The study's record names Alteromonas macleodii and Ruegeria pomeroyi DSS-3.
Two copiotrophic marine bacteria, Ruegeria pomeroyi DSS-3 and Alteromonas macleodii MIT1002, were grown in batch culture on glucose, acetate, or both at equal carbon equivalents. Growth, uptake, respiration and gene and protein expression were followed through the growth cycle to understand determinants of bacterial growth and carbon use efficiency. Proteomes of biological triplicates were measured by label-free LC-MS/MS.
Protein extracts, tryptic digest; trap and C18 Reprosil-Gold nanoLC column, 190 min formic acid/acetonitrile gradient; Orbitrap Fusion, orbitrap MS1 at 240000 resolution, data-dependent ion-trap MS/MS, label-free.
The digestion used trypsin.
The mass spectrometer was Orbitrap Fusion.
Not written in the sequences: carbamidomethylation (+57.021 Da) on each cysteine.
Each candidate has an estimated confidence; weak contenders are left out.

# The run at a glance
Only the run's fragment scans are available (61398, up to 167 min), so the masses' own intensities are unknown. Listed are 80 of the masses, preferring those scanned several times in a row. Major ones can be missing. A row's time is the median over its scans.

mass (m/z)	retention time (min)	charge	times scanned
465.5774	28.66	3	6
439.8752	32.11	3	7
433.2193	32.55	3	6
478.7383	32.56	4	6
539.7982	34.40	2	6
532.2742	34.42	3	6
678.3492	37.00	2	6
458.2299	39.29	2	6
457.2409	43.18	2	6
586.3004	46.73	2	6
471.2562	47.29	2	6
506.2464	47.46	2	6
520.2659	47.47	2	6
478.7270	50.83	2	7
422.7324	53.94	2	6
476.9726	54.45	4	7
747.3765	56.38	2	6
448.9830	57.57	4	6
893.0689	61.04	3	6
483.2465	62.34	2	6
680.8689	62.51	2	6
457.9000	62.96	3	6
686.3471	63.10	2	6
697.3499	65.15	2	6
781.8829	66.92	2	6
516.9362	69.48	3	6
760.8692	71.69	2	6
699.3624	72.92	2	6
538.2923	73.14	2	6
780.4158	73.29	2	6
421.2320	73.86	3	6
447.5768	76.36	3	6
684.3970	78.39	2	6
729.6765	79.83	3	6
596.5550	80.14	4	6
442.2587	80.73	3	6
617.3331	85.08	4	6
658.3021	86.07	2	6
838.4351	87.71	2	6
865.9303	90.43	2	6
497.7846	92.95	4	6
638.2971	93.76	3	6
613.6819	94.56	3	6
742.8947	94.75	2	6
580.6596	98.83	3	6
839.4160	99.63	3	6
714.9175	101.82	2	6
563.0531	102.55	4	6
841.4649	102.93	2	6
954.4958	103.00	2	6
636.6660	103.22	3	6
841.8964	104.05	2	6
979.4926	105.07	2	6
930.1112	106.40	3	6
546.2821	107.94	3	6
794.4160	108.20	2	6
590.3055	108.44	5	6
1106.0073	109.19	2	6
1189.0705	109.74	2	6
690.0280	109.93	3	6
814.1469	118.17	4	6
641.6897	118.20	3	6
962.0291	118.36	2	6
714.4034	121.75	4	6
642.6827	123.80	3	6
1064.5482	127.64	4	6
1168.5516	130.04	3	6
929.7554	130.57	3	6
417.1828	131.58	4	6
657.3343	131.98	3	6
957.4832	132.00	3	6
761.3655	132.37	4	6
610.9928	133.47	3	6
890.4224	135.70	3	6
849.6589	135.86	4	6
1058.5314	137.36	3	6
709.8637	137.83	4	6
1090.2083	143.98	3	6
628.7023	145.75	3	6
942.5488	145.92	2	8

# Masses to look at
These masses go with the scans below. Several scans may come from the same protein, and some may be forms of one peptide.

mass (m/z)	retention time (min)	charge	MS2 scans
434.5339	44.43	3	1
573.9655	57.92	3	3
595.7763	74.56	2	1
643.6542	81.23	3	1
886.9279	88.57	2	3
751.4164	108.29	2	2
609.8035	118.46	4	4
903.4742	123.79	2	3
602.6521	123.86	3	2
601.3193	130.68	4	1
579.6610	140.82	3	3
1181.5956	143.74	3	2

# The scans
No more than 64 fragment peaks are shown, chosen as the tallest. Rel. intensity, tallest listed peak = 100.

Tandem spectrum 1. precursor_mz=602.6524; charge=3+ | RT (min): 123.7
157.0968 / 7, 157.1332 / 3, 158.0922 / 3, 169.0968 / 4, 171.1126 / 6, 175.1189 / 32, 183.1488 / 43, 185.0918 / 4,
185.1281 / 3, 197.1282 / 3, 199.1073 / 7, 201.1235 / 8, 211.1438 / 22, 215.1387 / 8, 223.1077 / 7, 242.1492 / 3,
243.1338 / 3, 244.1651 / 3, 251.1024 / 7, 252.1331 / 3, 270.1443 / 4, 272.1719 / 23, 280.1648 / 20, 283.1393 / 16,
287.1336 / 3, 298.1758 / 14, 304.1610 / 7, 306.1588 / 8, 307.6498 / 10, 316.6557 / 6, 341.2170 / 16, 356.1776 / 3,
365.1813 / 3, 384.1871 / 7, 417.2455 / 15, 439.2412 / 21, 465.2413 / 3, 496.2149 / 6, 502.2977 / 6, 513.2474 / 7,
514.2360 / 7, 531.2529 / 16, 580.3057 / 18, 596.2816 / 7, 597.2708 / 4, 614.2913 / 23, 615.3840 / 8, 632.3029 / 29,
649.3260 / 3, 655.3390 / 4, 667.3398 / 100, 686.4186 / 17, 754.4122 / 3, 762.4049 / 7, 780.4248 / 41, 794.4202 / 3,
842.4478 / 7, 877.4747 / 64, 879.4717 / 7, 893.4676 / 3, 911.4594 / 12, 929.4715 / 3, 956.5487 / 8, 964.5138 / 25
Proposed sequence: TPANFTPLSPLSYIER
Confidence in the match: 98%
Source protein: 3-methylmercaptopropionyl-CoA ligase (SPO0677, Q5LVM3)
Interpreted peaks: 157.0968 is SP-28 internal, 158.0922 is y1-17, 169.0968 is PA internal, 171.1126 is a2, 175.1189 is y1, 183.1488 is PL-28 internal, 185.0918 is SP internal, 199.1073 is b2, 201.1235 is LS internal, 211.1438 is PL internal, 215.1387 is IE-28 internal, 223.1077 is SY-28 internal, 242.1492 is a3, 243.1338 is IE internal, 251.1024 is SY internal, 252.1331 is b3-18, 270.1443 is b3, 280.1648 is PLS-18 internal, 283.1393 is PAN internal, 287.1336 is y2-17, 298.1758 is PLS internal, 304.1610 is y2, 384.1871 is b4, 417.2455 is y3, 439.2412 is y7(2+), 513.2474 is b5-18, 531.2529 is b5, 580.3057 is y4, 614.2913 is b6-18, 632.3029 is b6, 649.3260 is y5-18, 667.3398 is y5, 780.4248 is y6, 877.4747 is y7, 911.4594 is b9-18, 929.4715 is b9, 964.5138 is y8

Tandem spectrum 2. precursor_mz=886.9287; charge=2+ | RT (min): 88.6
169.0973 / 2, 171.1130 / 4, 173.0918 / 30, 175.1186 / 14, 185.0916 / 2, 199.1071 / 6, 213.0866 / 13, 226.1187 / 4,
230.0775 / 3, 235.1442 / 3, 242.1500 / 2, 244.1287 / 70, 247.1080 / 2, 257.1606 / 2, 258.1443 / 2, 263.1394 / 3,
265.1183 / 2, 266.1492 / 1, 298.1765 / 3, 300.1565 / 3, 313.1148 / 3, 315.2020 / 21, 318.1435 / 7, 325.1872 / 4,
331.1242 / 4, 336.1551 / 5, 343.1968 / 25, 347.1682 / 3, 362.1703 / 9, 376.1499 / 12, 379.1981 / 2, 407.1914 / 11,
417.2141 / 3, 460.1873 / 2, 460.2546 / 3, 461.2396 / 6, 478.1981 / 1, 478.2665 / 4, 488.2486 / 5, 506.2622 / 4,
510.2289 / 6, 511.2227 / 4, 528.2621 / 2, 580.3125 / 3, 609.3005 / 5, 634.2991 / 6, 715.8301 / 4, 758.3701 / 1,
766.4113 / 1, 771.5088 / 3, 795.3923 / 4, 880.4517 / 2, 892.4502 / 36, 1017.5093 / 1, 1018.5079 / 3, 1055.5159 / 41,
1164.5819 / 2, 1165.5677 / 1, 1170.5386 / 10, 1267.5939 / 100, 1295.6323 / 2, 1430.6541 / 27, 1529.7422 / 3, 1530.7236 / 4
Proposed sequence: TAAVYPDYPSVVYGDR
Confidence in the match: 99%
Source protein: 3-methylmercaptopropionyl-CoA ligase (SPO0677, Q5LVM3)
Interpreted peaks: 171.1130 is AV internal, 173.0918 is b2, 175.1186 is y1, 185.0916 is PS internal, 213.0866 is PD internal, 226.1187 is b3-18, 235.1442 is VY-28 internal, 242.1500 is AAV internal, 244.1287 is b3, 263.1394 is VY internal, 315.2020 is a4, 325.1872 is b4-18, 343.1968 is b4, 347.1682 is y3, 376.1499 is YPD internal, 478.2665 is a5, 488.2486 is b5-18, 506.2622 is b5, 510.2289 is y4, 528.2621 is y9(2+), 609.3005 is y5, 634.2991 is y11(2+), 715.8301 is y12(2+), 795.3923 is y7, 892.4502 is y8, 1055.5159 is y9, 1170.5386 is y10, 1267.5939 is y11, 1430.6541 is y12

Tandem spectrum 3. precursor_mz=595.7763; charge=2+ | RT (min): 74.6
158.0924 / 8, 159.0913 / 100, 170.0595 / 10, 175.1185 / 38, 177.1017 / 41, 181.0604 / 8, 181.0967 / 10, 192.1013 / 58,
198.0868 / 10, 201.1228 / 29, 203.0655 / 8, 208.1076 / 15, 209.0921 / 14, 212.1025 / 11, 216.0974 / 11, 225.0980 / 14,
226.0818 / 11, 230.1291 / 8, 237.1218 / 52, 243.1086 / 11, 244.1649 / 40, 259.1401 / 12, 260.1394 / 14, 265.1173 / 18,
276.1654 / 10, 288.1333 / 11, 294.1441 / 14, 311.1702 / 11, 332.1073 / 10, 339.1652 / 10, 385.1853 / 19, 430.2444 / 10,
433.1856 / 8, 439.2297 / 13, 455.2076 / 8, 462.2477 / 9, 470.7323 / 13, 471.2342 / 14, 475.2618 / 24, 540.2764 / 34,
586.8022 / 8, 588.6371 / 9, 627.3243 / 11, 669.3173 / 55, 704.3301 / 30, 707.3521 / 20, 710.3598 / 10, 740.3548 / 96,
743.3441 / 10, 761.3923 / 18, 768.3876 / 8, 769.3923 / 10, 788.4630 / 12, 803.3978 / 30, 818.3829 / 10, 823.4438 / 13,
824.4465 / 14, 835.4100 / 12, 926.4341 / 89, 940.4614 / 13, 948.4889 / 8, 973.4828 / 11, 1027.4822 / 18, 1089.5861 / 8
Proposed sequence: YTWAETYTR
Confidence in the match: 99%
Source protein: 3-methylmercaptopropionyl-CoA ligase (SPO0677, Q5LVM3)
Interpreted peaks: 158.0924 is y1-17, 159.0913 is W immonium, 175.1185 is y1, 237.1218 is a2, 259.1401 is y2-17, 260.1394 is TW-28 internal, 265.1173 is b2, 276.1654 is y2, 288.1333 is TW internal, 433.1856 is b3-18, 439.2297 is y3, 455.2076 is y7-17(2+), 540.2764 is y4, 669.3173 is y5, 740.3548 is y6, 926.4341 is y7, 1027.4822 is y8
Likely co-fragmented peptide: QPGFVAAGLHVNDAQTR (3+), giving 475.2618 is y4, 704.3301 is y6, 803.3978 is y7, 940.4614 is y8

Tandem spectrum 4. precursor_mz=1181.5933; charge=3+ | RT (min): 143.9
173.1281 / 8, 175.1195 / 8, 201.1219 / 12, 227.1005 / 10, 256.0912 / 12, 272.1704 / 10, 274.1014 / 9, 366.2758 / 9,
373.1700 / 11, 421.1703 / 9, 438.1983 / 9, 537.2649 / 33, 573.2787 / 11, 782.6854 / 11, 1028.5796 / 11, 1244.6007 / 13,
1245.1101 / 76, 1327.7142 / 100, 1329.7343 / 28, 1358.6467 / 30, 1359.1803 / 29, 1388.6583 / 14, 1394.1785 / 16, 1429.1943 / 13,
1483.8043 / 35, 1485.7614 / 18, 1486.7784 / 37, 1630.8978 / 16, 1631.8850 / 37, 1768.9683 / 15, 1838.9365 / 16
Proposed sequence: GDTVSIIAANIPEMYEAHFGVPMAGAVLNAINTR
Confidence in the match: 90%
Source protein: 3-methylmercaptopropionyl-CoA ligase (SPO0677, Q5LVM3)
Interpreted peaks: 173.1281 is TV-28 internal, 175.1195 is y1, 201.1219 is TV internal, 227.1005 is PE internal, 256.0912 is b3-18, 274.1014 is b3, 373.1700 is b4, 573.2787 is b6, 1028.5796 is y10, 1244.6007 is y23(2+), 1327.7142 is y13, 1429.1943 is y27(2+), 1483.8043 is y15, 1485.7614 is y28(2+), 1630.8978 is y16, 1838.9365 is y18

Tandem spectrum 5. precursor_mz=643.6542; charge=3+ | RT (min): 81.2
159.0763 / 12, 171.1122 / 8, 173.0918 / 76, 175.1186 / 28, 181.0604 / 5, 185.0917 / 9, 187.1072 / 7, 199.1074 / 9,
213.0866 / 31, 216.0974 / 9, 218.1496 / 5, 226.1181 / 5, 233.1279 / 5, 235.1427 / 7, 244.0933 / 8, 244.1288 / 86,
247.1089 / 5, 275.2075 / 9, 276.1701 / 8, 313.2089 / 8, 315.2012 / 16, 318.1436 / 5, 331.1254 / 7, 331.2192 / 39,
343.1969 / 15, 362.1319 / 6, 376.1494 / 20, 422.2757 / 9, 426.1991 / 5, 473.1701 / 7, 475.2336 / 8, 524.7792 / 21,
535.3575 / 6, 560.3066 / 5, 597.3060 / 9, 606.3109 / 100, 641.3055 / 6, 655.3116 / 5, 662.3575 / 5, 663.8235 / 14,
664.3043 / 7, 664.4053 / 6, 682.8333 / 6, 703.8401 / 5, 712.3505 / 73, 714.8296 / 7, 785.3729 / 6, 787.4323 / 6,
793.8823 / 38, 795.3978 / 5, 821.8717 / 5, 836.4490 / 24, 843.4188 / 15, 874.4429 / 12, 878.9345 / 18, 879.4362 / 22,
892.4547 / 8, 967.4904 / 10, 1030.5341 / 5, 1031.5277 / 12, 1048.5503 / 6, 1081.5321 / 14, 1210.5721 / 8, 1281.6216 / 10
Compared with scan 2, the neutral mass is about 156.10 Da heavier. Recurring here: scan 2's b2, b3, b4 and y1. Shifted by that mass, divided by the ion's charge: scan 2's y8 to 1048.5503 (y9 here), y9(2+) to 606.3109 (y10(2+) here), y11(2+) to 712.3505 (y12(2+) here), y12(2+) to 793.8823 (y13(2+) here).
Proposed sequence: TAAVYPDYPSVVYGDRR
Confidence in the match: 99%
Source protein: 3-methylmercaptopropionyl-CoA ligase (SPO0677, Q5LVM3)
Interpreted peaks: 171.1122 is AV internal, 173.0918 is b2, 175.1186 is y1, 185.0917 is PS internal, 187.1072 is SV internal, 213.0866 is PD internal, 226.1181 is b3-18, 244.1288 is b3, 313.2089 is y2-18, 315.2012 is a4, 331.2192 is y2, 343.1969 is b4, 376.1494 is YPD internal, 524.7792 is y9(2+), 597.3060 is y10-18(2+), 606.3109 is y10(2+), 655.3116 is y11-17(2+), 663.8235 is y11(2+), 703.8401 is y12-17(2+), 712.3505 is y12(2+), 785.3729 is y13-17(2+), 793.8823 is y13(2+), 843.4188 is y14(2+), 878.9345 is y15(2+), 879.4362 is y15(2+)+i, 1030.5341 is y9-18, 1031.5277 is y9-17, 1048.5503 is y9
Likely co-fragmented peptide: ASQDVM[+15.9949]AENMGDELFKK (3+), giving 159.0763 is b2, 275.2075 is y2, 422.2757 is y3, 535.3575 is y4, 664.4053 is y5, 836.4490 is y7, 967.4904 is y8, 1081.5321 is y9, 1210.5721 is y10

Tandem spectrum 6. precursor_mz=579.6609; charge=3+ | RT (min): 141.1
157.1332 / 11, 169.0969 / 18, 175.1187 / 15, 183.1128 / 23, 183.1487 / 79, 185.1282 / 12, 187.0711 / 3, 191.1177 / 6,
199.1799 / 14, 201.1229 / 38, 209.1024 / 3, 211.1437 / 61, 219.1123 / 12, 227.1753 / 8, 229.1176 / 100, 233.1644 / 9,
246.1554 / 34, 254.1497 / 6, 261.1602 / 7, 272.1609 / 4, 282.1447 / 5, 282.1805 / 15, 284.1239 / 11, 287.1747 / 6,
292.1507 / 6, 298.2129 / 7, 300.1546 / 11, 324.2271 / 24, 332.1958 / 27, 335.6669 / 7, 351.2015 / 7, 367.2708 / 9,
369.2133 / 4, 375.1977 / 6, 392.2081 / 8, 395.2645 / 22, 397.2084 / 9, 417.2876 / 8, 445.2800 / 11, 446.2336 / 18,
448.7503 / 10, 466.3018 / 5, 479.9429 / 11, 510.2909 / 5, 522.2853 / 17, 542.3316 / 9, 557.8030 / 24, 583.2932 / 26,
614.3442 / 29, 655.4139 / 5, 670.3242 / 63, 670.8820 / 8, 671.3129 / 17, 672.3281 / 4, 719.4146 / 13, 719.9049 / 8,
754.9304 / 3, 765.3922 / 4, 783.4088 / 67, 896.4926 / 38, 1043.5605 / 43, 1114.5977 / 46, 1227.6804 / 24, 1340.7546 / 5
Proposed sequence: LDAPIIAFILSHAEAR
Confidence in the match: 99%
Source protein: 3-methylmercaptopropionyl-CoA ligase (SPO0677, Q5LVM3)
Interpreted peaks: 157.1332 is IA-28 internal, 169.0969 is AP internal, 175.1187 is y1, 183.1487 is PI-28 internal, 185.1282 is IA internal, 187.0711 is DA internal, 191.1177 is AF-28 internal, 199.1799 is II-28 internal, 201.1229 is a2, 209.1024 is HA internal, 211.1437 is PI internal, 219.1123 is AF internal, 227.1753 is II internal, 229.1176 is b2, 233.1644 is FI-28 internal, 246.1554 is y2, 261.1602 is FI internal, 272.1609 is a3, 282.1447 is b3-18, 282.1805 is API internal, 284.1239 is DAP internal, 292.1507 is y5(2+), 298.2129 is IIA internal, 300.1546 is b3, 324.2271 is PII internal, 332.1958 is IAF internal, 335.6669 is y6(2+), 369.2133 is a4, 375.1977 is y3, 392.2081 is y7(2+), 395.2645 is APII internal, 397.2084 is b4, 445.2800 is IIAF internal, 446.2336 is y4, 448.7503 is y8(2+), 479.9429 is y13(3+), 510.2909 is b5, 522.2853 is y9(2+), 542.3316 is PIIAF internal, 557.8030 is y10(2+), 583.2932 is y5, 614.3442 is y11(2+), 655.4139 is PIIAFI internal, 670.3242 is y6, 670.8820 is y12(2+), 719.4146 is y13(2+), 754.9304 is y14(2+), 765.3922 is y7-18, 783.4088 is y7, 896.4926 is y8, 1043.5605 is y9, 1114.5977 is y10, 1227.6804 is y11, 1340.7546 is y12

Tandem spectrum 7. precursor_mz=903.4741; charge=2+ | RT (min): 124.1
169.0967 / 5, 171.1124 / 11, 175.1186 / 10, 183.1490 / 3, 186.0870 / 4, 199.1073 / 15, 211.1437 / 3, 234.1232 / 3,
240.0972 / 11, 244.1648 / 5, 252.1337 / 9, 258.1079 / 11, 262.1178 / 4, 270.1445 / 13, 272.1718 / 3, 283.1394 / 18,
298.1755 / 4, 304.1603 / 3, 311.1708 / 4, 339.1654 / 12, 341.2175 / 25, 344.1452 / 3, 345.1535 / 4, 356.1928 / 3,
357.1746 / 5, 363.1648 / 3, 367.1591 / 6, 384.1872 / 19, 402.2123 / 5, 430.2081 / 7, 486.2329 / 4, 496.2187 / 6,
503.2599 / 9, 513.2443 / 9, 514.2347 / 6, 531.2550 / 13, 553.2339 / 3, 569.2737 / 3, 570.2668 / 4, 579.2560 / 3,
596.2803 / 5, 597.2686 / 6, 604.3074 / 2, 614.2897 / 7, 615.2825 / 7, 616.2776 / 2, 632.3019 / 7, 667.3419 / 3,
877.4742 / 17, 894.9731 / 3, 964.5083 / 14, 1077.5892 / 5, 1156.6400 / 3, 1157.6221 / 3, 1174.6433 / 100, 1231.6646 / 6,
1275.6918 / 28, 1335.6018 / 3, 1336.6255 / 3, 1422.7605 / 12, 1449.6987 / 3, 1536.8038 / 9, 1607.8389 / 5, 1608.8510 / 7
Same neutral mass as scan 1, in a different charge state and at about the same time. The peaks in common include that scan's b4, b5, b6, y1, y2, y5, y7 and y8.
Proposed sequence: TPANFTPLSPLSYIER
Confidence in the match: 99%
Source protein: 3-methylmercaptopropionyl-CoA ligase (SPO0677, Q5LVM3)
Interpreted peaks: 169.0967 is PA internal, 171.1124 is a2, 175.1186 is y1, 183.1490 is PL-28 internal, 186.0870 is AN internal, 199.1073 is b2, 211.1437 is PL internal, 234.1232 is NF-28 internal, 252.1337 is b3-18, 262.1178 is NF internal, 270.1445 is b3, 283.1394 is PAN internal, 298.1755 is PLS internal, 304.1603 is y2, 345.1535 is NFT-18 internal, 356.1928 is a4, 363.1648 is NFT internal, 367.1591 is b4-17, 384.1872 is b4, 430.2081 is PANF internal, 503.2599 is a5, 513.2443 is b5-18, 531.2550 is b5, 604.3074 is a6, 614.2897 is b6-18, 632.3019 is b6, 667.3419 is y5, 877.4742 is y7, 964.5083 is y8, 1077.5892 is y9, 1156.6400 is y10-18, 1157.6221 is y10-17, 1174.6433 is y10, 1275.6918 is y11, 1422.7605 is y12, 1536.8038 is y13, 1607.8389 is y14, 1608.8510 is y14+i

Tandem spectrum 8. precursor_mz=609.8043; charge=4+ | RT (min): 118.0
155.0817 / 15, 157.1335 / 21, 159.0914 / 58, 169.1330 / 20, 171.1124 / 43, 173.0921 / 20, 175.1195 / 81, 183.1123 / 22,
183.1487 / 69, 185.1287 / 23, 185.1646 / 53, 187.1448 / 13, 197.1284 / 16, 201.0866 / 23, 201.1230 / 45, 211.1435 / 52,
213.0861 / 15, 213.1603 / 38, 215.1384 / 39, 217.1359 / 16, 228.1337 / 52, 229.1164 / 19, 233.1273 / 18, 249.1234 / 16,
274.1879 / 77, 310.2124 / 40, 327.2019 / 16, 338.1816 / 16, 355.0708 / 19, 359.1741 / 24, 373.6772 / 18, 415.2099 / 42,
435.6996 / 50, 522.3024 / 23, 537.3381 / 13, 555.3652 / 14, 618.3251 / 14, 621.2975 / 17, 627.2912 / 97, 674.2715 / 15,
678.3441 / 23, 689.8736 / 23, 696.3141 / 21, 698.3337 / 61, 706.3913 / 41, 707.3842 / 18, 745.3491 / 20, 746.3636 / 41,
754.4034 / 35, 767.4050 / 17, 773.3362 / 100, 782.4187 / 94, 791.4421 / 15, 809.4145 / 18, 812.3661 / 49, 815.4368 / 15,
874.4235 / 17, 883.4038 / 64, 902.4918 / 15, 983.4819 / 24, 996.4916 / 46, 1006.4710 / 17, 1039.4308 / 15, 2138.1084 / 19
Proposed sequence: VTHFCGAPIVLNMLANAPDHMK
Confidence in the match: 99%
Source protein: 3-methylmercaptopropionyl-CoA ligase (SPO0677, Q5LVM3)
Interpreted peaks: 183.1123 is b2-18, 201.1230 is b2, 310.2124 is PIV internal, 327.2019 is VLN internal, 338.1816 is b3, 359.1741 is LNM internal, 415.2099 is y3, 435.6996 is b8(2+), 537.3381 is PIVLN internal, 621.2975 is y11(2+), 627.2912 is y5, 698.3337 is y6, 745.3491 is a7, 773.3362 is b7, 812.3661 is y7, 883.4038 is y8, 983.4819 is b9, 996.4916 is y9

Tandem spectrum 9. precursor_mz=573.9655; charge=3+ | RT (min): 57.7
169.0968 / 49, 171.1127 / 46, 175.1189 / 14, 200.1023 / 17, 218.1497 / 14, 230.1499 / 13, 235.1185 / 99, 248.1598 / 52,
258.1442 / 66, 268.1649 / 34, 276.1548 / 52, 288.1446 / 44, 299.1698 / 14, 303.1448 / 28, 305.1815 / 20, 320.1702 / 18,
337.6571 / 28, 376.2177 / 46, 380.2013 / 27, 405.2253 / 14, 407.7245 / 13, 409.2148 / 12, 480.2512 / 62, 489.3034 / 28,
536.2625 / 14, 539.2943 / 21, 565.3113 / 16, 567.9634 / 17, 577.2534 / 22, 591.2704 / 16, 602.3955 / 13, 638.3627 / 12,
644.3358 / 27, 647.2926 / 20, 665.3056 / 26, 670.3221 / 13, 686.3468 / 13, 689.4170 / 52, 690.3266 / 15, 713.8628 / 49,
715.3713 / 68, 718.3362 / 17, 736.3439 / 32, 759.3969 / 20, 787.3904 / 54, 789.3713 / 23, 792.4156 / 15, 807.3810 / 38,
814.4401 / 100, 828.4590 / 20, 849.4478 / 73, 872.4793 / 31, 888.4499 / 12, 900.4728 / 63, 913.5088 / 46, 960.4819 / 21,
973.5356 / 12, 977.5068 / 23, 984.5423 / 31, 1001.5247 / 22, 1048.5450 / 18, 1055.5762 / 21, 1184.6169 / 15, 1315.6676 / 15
Proposed sequence: HPAVMEAAVVARPDEK
Confidence in the match: 99%
Source protein: 3-methylmercaptopropionyl-CoA ligase (SPO0677, Q5LVM3)
Interpreted peaks: 169.0968 is PA internal, 171.1127 is AV internal, 235.1185 is b2, 258.1442 is y2-18, 268.1649 is PAV internal, 276.1548 is y2, 288.1446 is b3-18, 405.2253 is b4, 407.7245 is y7(2+), 536.2625 is b5, 567.9634 is p-18(3+), 644.3358 is y5, 647.2926 is b6-18, 665.3056 is b6, 713.8628 is b14-18(2+), 715.3713 is y6, 718.3362 is b7-18, 736.3439 is b7, 787.3904 is b15(2+), 789.3713 is b8-18, 807.3810 is b8, 814.4401 is y7, 913.5088 is y8, 984.5423 is y9, 1055.5762 is y10, 1184.6169 is y11, 1315.6676 is y12

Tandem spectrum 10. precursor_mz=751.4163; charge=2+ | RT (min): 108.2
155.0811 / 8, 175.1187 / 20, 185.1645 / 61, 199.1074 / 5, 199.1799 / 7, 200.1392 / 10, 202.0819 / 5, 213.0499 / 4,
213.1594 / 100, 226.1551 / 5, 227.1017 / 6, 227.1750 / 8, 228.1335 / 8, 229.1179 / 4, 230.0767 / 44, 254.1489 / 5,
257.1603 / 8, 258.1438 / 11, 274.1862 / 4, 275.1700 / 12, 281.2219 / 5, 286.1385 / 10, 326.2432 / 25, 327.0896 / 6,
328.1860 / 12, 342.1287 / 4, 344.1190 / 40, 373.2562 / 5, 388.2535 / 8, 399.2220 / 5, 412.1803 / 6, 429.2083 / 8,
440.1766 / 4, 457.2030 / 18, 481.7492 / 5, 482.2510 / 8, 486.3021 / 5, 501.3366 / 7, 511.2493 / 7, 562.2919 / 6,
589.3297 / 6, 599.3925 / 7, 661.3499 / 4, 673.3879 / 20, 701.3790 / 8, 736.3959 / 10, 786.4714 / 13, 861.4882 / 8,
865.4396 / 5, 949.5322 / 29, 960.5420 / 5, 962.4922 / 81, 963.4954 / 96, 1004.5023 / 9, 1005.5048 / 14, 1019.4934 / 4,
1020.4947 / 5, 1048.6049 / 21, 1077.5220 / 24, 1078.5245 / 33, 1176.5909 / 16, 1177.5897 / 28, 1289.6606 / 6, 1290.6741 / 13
Proposed sequence: VLIVDPEFSEVVR
Confidence in the match: 99%
Source protein: 3-methylmercaptopropionyl-CoA ligase (SPO0677, Q5LVM3)
Interpreted peaks: 175.1187 is y1, 185.1645 is a2, 213.1594 is b2, 257.1603 is y2-17, 274.1862 is y2, 326.2432 is b3, 328.1860 is IVD internal, 342.1287 is DPE internal, 373.2562 is y3, 481.7492 is y8(2+), 589.3297 is y5, 736.3959 is y6, 865.4396 is y7, 962.4922 is y8, 963.4954 is y8+i, 1077.5220 is y9, 1176.5909 is y10, 1289.6606 is y11

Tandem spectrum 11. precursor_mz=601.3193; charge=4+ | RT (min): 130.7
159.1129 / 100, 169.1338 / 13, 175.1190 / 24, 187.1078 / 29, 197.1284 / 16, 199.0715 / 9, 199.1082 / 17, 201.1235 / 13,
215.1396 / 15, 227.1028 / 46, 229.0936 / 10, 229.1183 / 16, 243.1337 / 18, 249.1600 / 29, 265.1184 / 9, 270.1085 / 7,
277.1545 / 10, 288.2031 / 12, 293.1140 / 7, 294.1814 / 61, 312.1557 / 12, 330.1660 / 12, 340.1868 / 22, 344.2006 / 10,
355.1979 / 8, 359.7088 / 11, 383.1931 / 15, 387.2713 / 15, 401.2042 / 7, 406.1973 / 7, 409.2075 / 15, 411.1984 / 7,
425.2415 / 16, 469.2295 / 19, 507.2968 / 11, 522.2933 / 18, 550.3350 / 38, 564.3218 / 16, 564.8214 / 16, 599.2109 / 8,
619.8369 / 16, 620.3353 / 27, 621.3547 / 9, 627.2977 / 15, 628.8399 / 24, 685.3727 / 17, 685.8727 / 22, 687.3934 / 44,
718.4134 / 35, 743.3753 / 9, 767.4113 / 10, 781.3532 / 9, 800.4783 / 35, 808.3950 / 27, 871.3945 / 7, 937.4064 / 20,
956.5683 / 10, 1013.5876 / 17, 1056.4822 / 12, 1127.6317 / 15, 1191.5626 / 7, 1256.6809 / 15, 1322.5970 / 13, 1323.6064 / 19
Proposed sequence: IDTAPEIEYIENGGVLHYVLR with an M+1 precursor
Confidence in the match: 90%
Source protein: Aconitate hydratase (acnA, Q5LR20)
Interpreted peaks: 175.1190 is y1, 201.1235 is a2, 229.0936 is NGG internal, 229.1183 is b2, 288.2031 is y2, 312.1557 is b3-18, 330.1660 is b3, 340.1868 is PEI internal, 344.2006 is y5(2+), 383.1931 is b4-18, 387.2713 is y3, 401.2042 is b4, 406.1973 is IEY internal, 469.2295 is PEIE internal, 507.2968 is y9(2+), 550.3350 is y4, 564.3218 is y10(2+), 564.8214 is y10(2+)+i, 619.8369 is y11-18(2+), 620.3353 is y11-18(2+)+i, 627.2977 is b6, 628.8399 is y11(2+), 687.3934 is y5, 800.4783 is y6, 956.5683 is y8, 1013.5876 is y9, 1127.6317 is y10, 1256.6809 is y11

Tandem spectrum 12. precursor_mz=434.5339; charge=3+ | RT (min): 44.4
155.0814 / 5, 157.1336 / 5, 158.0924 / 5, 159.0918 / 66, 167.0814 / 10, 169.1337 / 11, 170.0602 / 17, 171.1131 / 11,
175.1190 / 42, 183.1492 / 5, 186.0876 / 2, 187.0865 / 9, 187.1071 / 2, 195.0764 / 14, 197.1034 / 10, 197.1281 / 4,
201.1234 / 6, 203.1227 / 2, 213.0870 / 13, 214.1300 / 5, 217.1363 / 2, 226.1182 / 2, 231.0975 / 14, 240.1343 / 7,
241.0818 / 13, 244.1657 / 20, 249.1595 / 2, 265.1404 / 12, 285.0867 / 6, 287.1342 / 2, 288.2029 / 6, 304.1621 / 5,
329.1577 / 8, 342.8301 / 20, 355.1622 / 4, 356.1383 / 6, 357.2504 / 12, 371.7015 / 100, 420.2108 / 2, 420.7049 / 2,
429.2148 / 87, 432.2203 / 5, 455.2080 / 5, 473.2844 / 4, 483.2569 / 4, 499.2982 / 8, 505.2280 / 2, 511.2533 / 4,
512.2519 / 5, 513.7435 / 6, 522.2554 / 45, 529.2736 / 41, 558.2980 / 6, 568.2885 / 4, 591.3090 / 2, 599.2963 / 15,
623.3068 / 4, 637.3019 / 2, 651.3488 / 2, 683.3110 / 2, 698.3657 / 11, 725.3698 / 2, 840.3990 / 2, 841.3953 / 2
Proposed sequence: EEWDGRPGAER
Confidence in the match: 99%
Source protein: 3-methylmercaptopropionyl-CoA ligase (SPO0677, Q5LVM3)
Interpreted peaks: 155.0814 is PG internal, 158.0924 is y1-17, 159.0918 is W immonium, 175.1190 is y1, 214.1300 is GR internal, 226.1182 is PGA internal, 231.0975 is a2, 241.0818 is b2-18, 265.1404 is y5(2+), 287.1342 is y2-17, 304.1621 is y2, 329.1577 is DGR internal, 355.1622 is PGAE internal, 371.7015 is y7(2+), 420.2108 is y8-18(2+), 420.7049 is y8-17(2+), 429.2148 is y8(2+), 432.2203 is y4, 512.2519 is y5-17, 513.7435 is y9-17(2+), 522.2554 is y9(2+), 529.2736 is y5, 725.3698 is y7-17, 840.3990 is y8-17, 841.3953 is y8-17+i

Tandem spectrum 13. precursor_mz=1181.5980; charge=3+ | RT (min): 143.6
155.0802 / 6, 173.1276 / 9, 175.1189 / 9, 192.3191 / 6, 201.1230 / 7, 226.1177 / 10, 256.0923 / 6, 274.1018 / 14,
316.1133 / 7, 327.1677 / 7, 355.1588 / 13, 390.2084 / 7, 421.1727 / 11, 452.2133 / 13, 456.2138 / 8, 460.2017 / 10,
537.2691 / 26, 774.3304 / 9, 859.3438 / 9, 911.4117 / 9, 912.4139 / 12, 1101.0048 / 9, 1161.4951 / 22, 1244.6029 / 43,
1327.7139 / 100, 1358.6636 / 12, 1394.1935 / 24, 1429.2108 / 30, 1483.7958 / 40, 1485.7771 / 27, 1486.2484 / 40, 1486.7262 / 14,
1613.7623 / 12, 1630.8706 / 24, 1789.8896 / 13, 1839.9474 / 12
The same precursor as scan 4 and at about the same time. The peaks in common include scan 4's b3, y1, y13, y15, y16, y23(2+) and y27(2+).
Proposed sequence: GDTVSIIAANIPEMYEAHFGVPMAGAVLNAINTR
Confidence in the match: 90%
Source protein: 3-methylmercaptopropionyl-CoA ligase (SPO0677, Q5LVM3)
Interpreted peaks: 173.1276 is TV-28 internal, 175.1189 is y1, 201.1230 is TV internal, 256.0923 is b3-18, 274.1018 is b3, 355.1588 is b4-18, 390.2084 is y3, 460.2017 is b5, 1244.6029 is y23(2+), 1327.7139 is y13, 1429.2108 is y27(2+), 1483.7958 is y15, 1630.8706 is y16

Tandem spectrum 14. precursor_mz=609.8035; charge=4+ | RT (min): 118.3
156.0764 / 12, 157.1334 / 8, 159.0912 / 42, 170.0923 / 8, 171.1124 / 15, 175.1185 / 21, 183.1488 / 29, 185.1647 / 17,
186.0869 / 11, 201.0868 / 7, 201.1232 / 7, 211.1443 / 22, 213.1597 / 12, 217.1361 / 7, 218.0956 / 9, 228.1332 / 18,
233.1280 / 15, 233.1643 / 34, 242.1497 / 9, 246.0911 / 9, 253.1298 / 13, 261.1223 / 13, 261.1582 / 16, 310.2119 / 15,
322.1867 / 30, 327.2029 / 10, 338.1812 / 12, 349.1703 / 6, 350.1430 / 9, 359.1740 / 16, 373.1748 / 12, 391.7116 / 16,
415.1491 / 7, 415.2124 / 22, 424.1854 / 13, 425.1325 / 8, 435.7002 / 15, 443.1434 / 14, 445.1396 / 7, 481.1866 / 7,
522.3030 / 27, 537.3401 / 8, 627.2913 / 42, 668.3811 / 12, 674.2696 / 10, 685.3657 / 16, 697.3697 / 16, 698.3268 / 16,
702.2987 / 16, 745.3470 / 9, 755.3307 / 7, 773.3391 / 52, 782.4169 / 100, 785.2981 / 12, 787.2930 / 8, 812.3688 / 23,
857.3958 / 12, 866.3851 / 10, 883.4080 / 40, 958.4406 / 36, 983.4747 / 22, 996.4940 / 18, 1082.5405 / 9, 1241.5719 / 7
The same precursor as scan 8 and at about the same time. Shared peaks include scan 8's b8(2+), b9, y3, y5, y6, y7, y8 and y9.
Proposed sequence: VTHFCGAPIVLNMLANAPDHMK
Confidence in the match: 99%
Source protein: 3-methylmercaptopropionyl-CoA ligase (SPO0677, Q5LVM3)
Interpreted peaks: 201.1232 is b2, 261.1223 is y2-17, 310.2119 is PIV internal, 327.2029 is VLN internal, 338.1812 is b3, 350.1430 is PDH internal, 359.1740 is LNM internal, 415.2124 is y3, 435.7002 is b8(2+), 481.1866 is PDHM internal, 537.3401 is PIVLN internal, 627.2913 is y5, 668.3811 is PIVLNM internal, 698.3268 is y6, 702.2987 is b6, 745.3470 is a7, 755.3307 is b7-18, 773.3391 is b7, 812.3688 is y7, 866.3851 is y8-17, 883.4080 is y8, 983.4747 is b9, 996.4940 is y9, 1082.5405 is b10, 1241.5719 is y11

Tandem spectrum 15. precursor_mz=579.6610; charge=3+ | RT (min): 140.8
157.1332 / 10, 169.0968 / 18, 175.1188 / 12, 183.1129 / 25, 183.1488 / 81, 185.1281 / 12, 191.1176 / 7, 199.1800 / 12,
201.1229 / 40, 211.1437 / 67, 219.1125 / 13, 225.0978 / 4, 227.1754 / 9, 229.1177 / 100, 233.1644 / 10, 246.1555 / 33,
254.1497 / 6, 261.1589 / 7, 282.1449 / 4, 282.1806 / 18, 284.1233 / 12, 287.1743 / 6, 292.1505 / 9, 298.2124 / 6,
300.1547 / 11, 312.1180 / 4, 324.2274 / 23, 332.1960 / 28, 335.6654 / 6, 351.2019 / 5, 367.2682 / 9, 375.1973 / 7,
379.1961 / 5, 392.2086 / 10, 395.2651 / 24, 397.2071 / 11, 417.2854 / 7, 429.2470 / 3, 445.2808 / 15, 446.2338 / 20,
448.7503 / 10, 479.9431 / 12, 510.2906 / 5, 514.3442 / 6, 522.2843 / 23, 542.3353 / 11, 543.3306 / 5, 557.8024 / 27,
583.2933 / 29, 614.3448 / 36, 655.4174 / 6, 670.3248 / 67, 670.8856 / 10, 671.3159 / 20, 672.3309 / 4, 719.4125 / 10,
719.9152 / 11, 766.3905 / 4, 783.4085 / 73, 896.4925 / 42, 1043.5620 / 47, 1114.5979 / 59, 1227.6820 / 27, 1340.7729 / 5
Same precursor as scan 6 and at about the same time. Shared peaks include scan 6's y10, y10(2+), y11, y11(2+), y12, y12(2+), y13(2+) and y13(3+).
Proposed sequence: LDAPIIAFILSHAEAR
Confidence in the match: 99%
Source protein: 3-methylmercaptopropionyl-CoA ligase (SPO0677, Q5LVM3)
Interpreted peaks: 157.1332 is IA-28 internal, 169.0968 is AP internal, 175.1188 is y1, 183.1488 is PI-28 internal, 185.1281 is IA internal, 191.1176 is AF-28 internal, 199.1800 is II-28 internal, 201.1229 is a2, 211.1437 is PI internal, 219.1125 is AF internal, 225.0978 is SH internal, 227.1754 is II internal, 229.1177 is b2, 233.1644 is FI-28 internal, 246.1555 is y2, 261.1589 is FI internal, 282.1449 is b3-18, 282.1806 is API internal, 284.1233 is DAP internal, 292.1505 is y5(2+), 298.2124 is IIA internal, 300.1547 is b3, 324.2274 is PII internal, 332.1960 is IAF internal, 335.6654 is y6(2+), 375.1973 is y3, 379.1961 is b4-18, 392.2086 is y7(2+), 395.2651 is APII internal, 397.2071 is b4, 445.2808 is IIAF internal, 446.2338 is y4, 448.7503 is y8(2+), 479.9431 is y13(3+), 510.2906 is b5, 522.2843 is y9(2+), 542.3353 is PIIAF internal, 557.8024 is y10(2+), 583.2933 is y5, 614.3448 is y11(2+), 655.4174 is PIIAFI internal, 670.3248 is y6, 670.8856 is y12(2+), 719.4125 is y13(2+), 719.9152 is y13(2+)+i, 783.4085 is y7, 896.4925 is y8, 1043.5620 is y9, 1114.5979 is y10, 1227.6820 is y11, 1340.7729 is y12

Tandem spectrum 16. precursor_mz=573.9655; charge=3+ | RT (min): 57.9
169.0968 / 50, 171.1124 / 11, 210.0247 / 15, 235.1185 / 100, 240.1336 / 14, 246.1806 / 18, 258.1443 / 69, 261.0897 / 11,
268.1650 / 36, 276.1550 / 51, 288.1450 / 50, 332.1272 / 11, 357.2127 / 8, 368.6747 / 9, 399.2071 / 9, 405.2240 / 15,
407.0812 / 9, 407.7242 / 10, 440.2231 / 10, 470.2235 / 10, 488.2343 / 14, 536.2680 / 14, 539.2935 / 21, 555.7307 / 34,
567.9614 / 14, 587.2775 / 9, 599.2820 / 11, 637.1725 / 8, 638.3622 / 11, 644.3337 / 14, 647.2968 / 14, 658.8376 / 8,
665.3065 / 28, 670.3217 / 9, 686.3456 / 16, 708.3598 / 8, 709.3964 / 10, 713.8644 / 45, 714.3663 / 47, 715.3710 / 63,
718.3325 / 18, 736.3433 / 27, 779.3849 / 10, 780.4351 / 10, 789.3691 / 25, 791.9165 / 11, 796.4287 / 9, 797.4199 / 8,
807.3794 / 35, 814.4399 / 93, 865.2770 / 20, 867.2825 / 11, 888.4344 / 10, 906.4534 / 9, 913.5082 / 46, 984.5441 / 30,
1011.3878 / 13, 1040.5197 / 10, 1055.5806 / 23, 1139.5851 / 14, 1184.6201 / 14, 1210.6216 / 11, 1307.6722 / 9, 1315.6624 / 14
The same precursor as scan 9 and at about the same time. Recurring here: scan 9's y6, y7, y7(2+), y8, y9, y10, y11 and y12.
Proposed sequence: HPAVMEAAVVARPDEK
Confidence in the match: 99%
Source protein: 3-methylmercaptopropionyl-CoA ligase (SPO0677, Q5LVM3)
Interpreted peaks: 169.0968 is PA internal, 171.1124 is AV internal, 235.1185 is b2, 258.1443 is y2-18, 261.0897 is ME internal, 268.1650 is PAV internal, 276.1550 is y2, 288.1450 is b3-18, 332.1272 is MEA internal, 368.6747 is b7(2+), 399.2071 is y7-17(2+), 405.2240 is b4, 407.7242 is y7(2+), 440.2231 is ARPD internal, 470.2235 is y4-18, 488.2343 is y4, 536.2680 is b5, 567.9614 is p-18(3+), 599.2820 is PAVMEA internal, 644.3337 is y5, 647.2968 is b6-18, 665.3065 is b6, 713.8644 is b14-18(2+), 714.3663 is b14-18(2+)+i, 715.3710 is y6, 718.3325 is b7-18, 736.3433 is b7, 779.3849 is a8, 789.3691 is b8-18, 791.9165 is y15(2+), 796.4287 is y7-18, 797.4199 is y7-17, 807.3794 is b8, 814.4399 is y7, 888.4344 is b9-18, 906.4534 is b9, 913.5082 is y8, 984.5441 is y9, 1055.5806 is y10, 1184.6201 is y11, 1315.6624 is y12

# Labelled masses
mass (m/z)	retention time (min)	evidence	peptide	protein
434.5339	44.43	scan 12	EEWDGRPGAER	3-methylmercaptopropionyl-CoA ligase (Q5LVM3)
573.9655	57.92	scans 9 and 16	HPAVMEAAVVARPDEK	3-methylmercaptopropionyl-CoA ligase (Q5LVM3)
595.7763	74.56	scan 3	YTWAETYTR	3-methylmercaptopropionyl-CoA ligase (Q5LVM3)
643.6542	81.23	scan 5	TAAVYPDYPSVVYGDRR	3-methylmercaptopropionyl-CoA ligase (Q5LVM3)
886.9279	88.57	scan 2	TAAVYPDYPSVVYGDR	3-methylmercaptopropionyl-CoA ligase (Q5LVM3)
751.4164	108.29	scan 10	VLIVDPEFSEVVR	3-methylmercaptopropionyl-CoA ligase (Q5LVM3)
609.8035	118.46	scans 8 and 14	VTHFCGAPIVLNMLANAPDHMK	3-methylmercaptopropionyl-CoA ligase (Q5LVM3)
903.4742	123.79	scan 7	TPANFTPLSPLSYIER	3-methylmercaptopropionyl-CoA ligase (Q5LVM3)
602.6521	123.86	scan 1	TPANFTPLSPLSYIER	3-methylmercaptopropionyl-CoA ligase (Q5LVM3)
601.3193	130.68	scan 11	IDTAPEIEYIENGGVLHYVLR with an M+1 precursor	acnA
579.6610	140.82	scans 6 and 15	LDAPIIAFILSHAEAR	3-methylmercaptopropionyl-CoA ligase (Q5LVM3)
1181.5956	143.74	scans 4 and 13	GDTVSIIAANIPEMYEAHFGVPMAGAVLNAINTR	3-methylmercaptopropionyl-CoA ligase (Q5LVM3)

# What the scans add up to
- Scans 1, 2, 3, 4, 5, 6, 7, 8, 9, 10, 12, 13, 14, 15 and 16: 10 peptides of 3-methylmercaptopropionyl-CoA ligase (SPO0677, Q5LVM3). These scans cover residues 14-55, 71-133, 274-295, 345-355 and 463-478 of its 542 residues.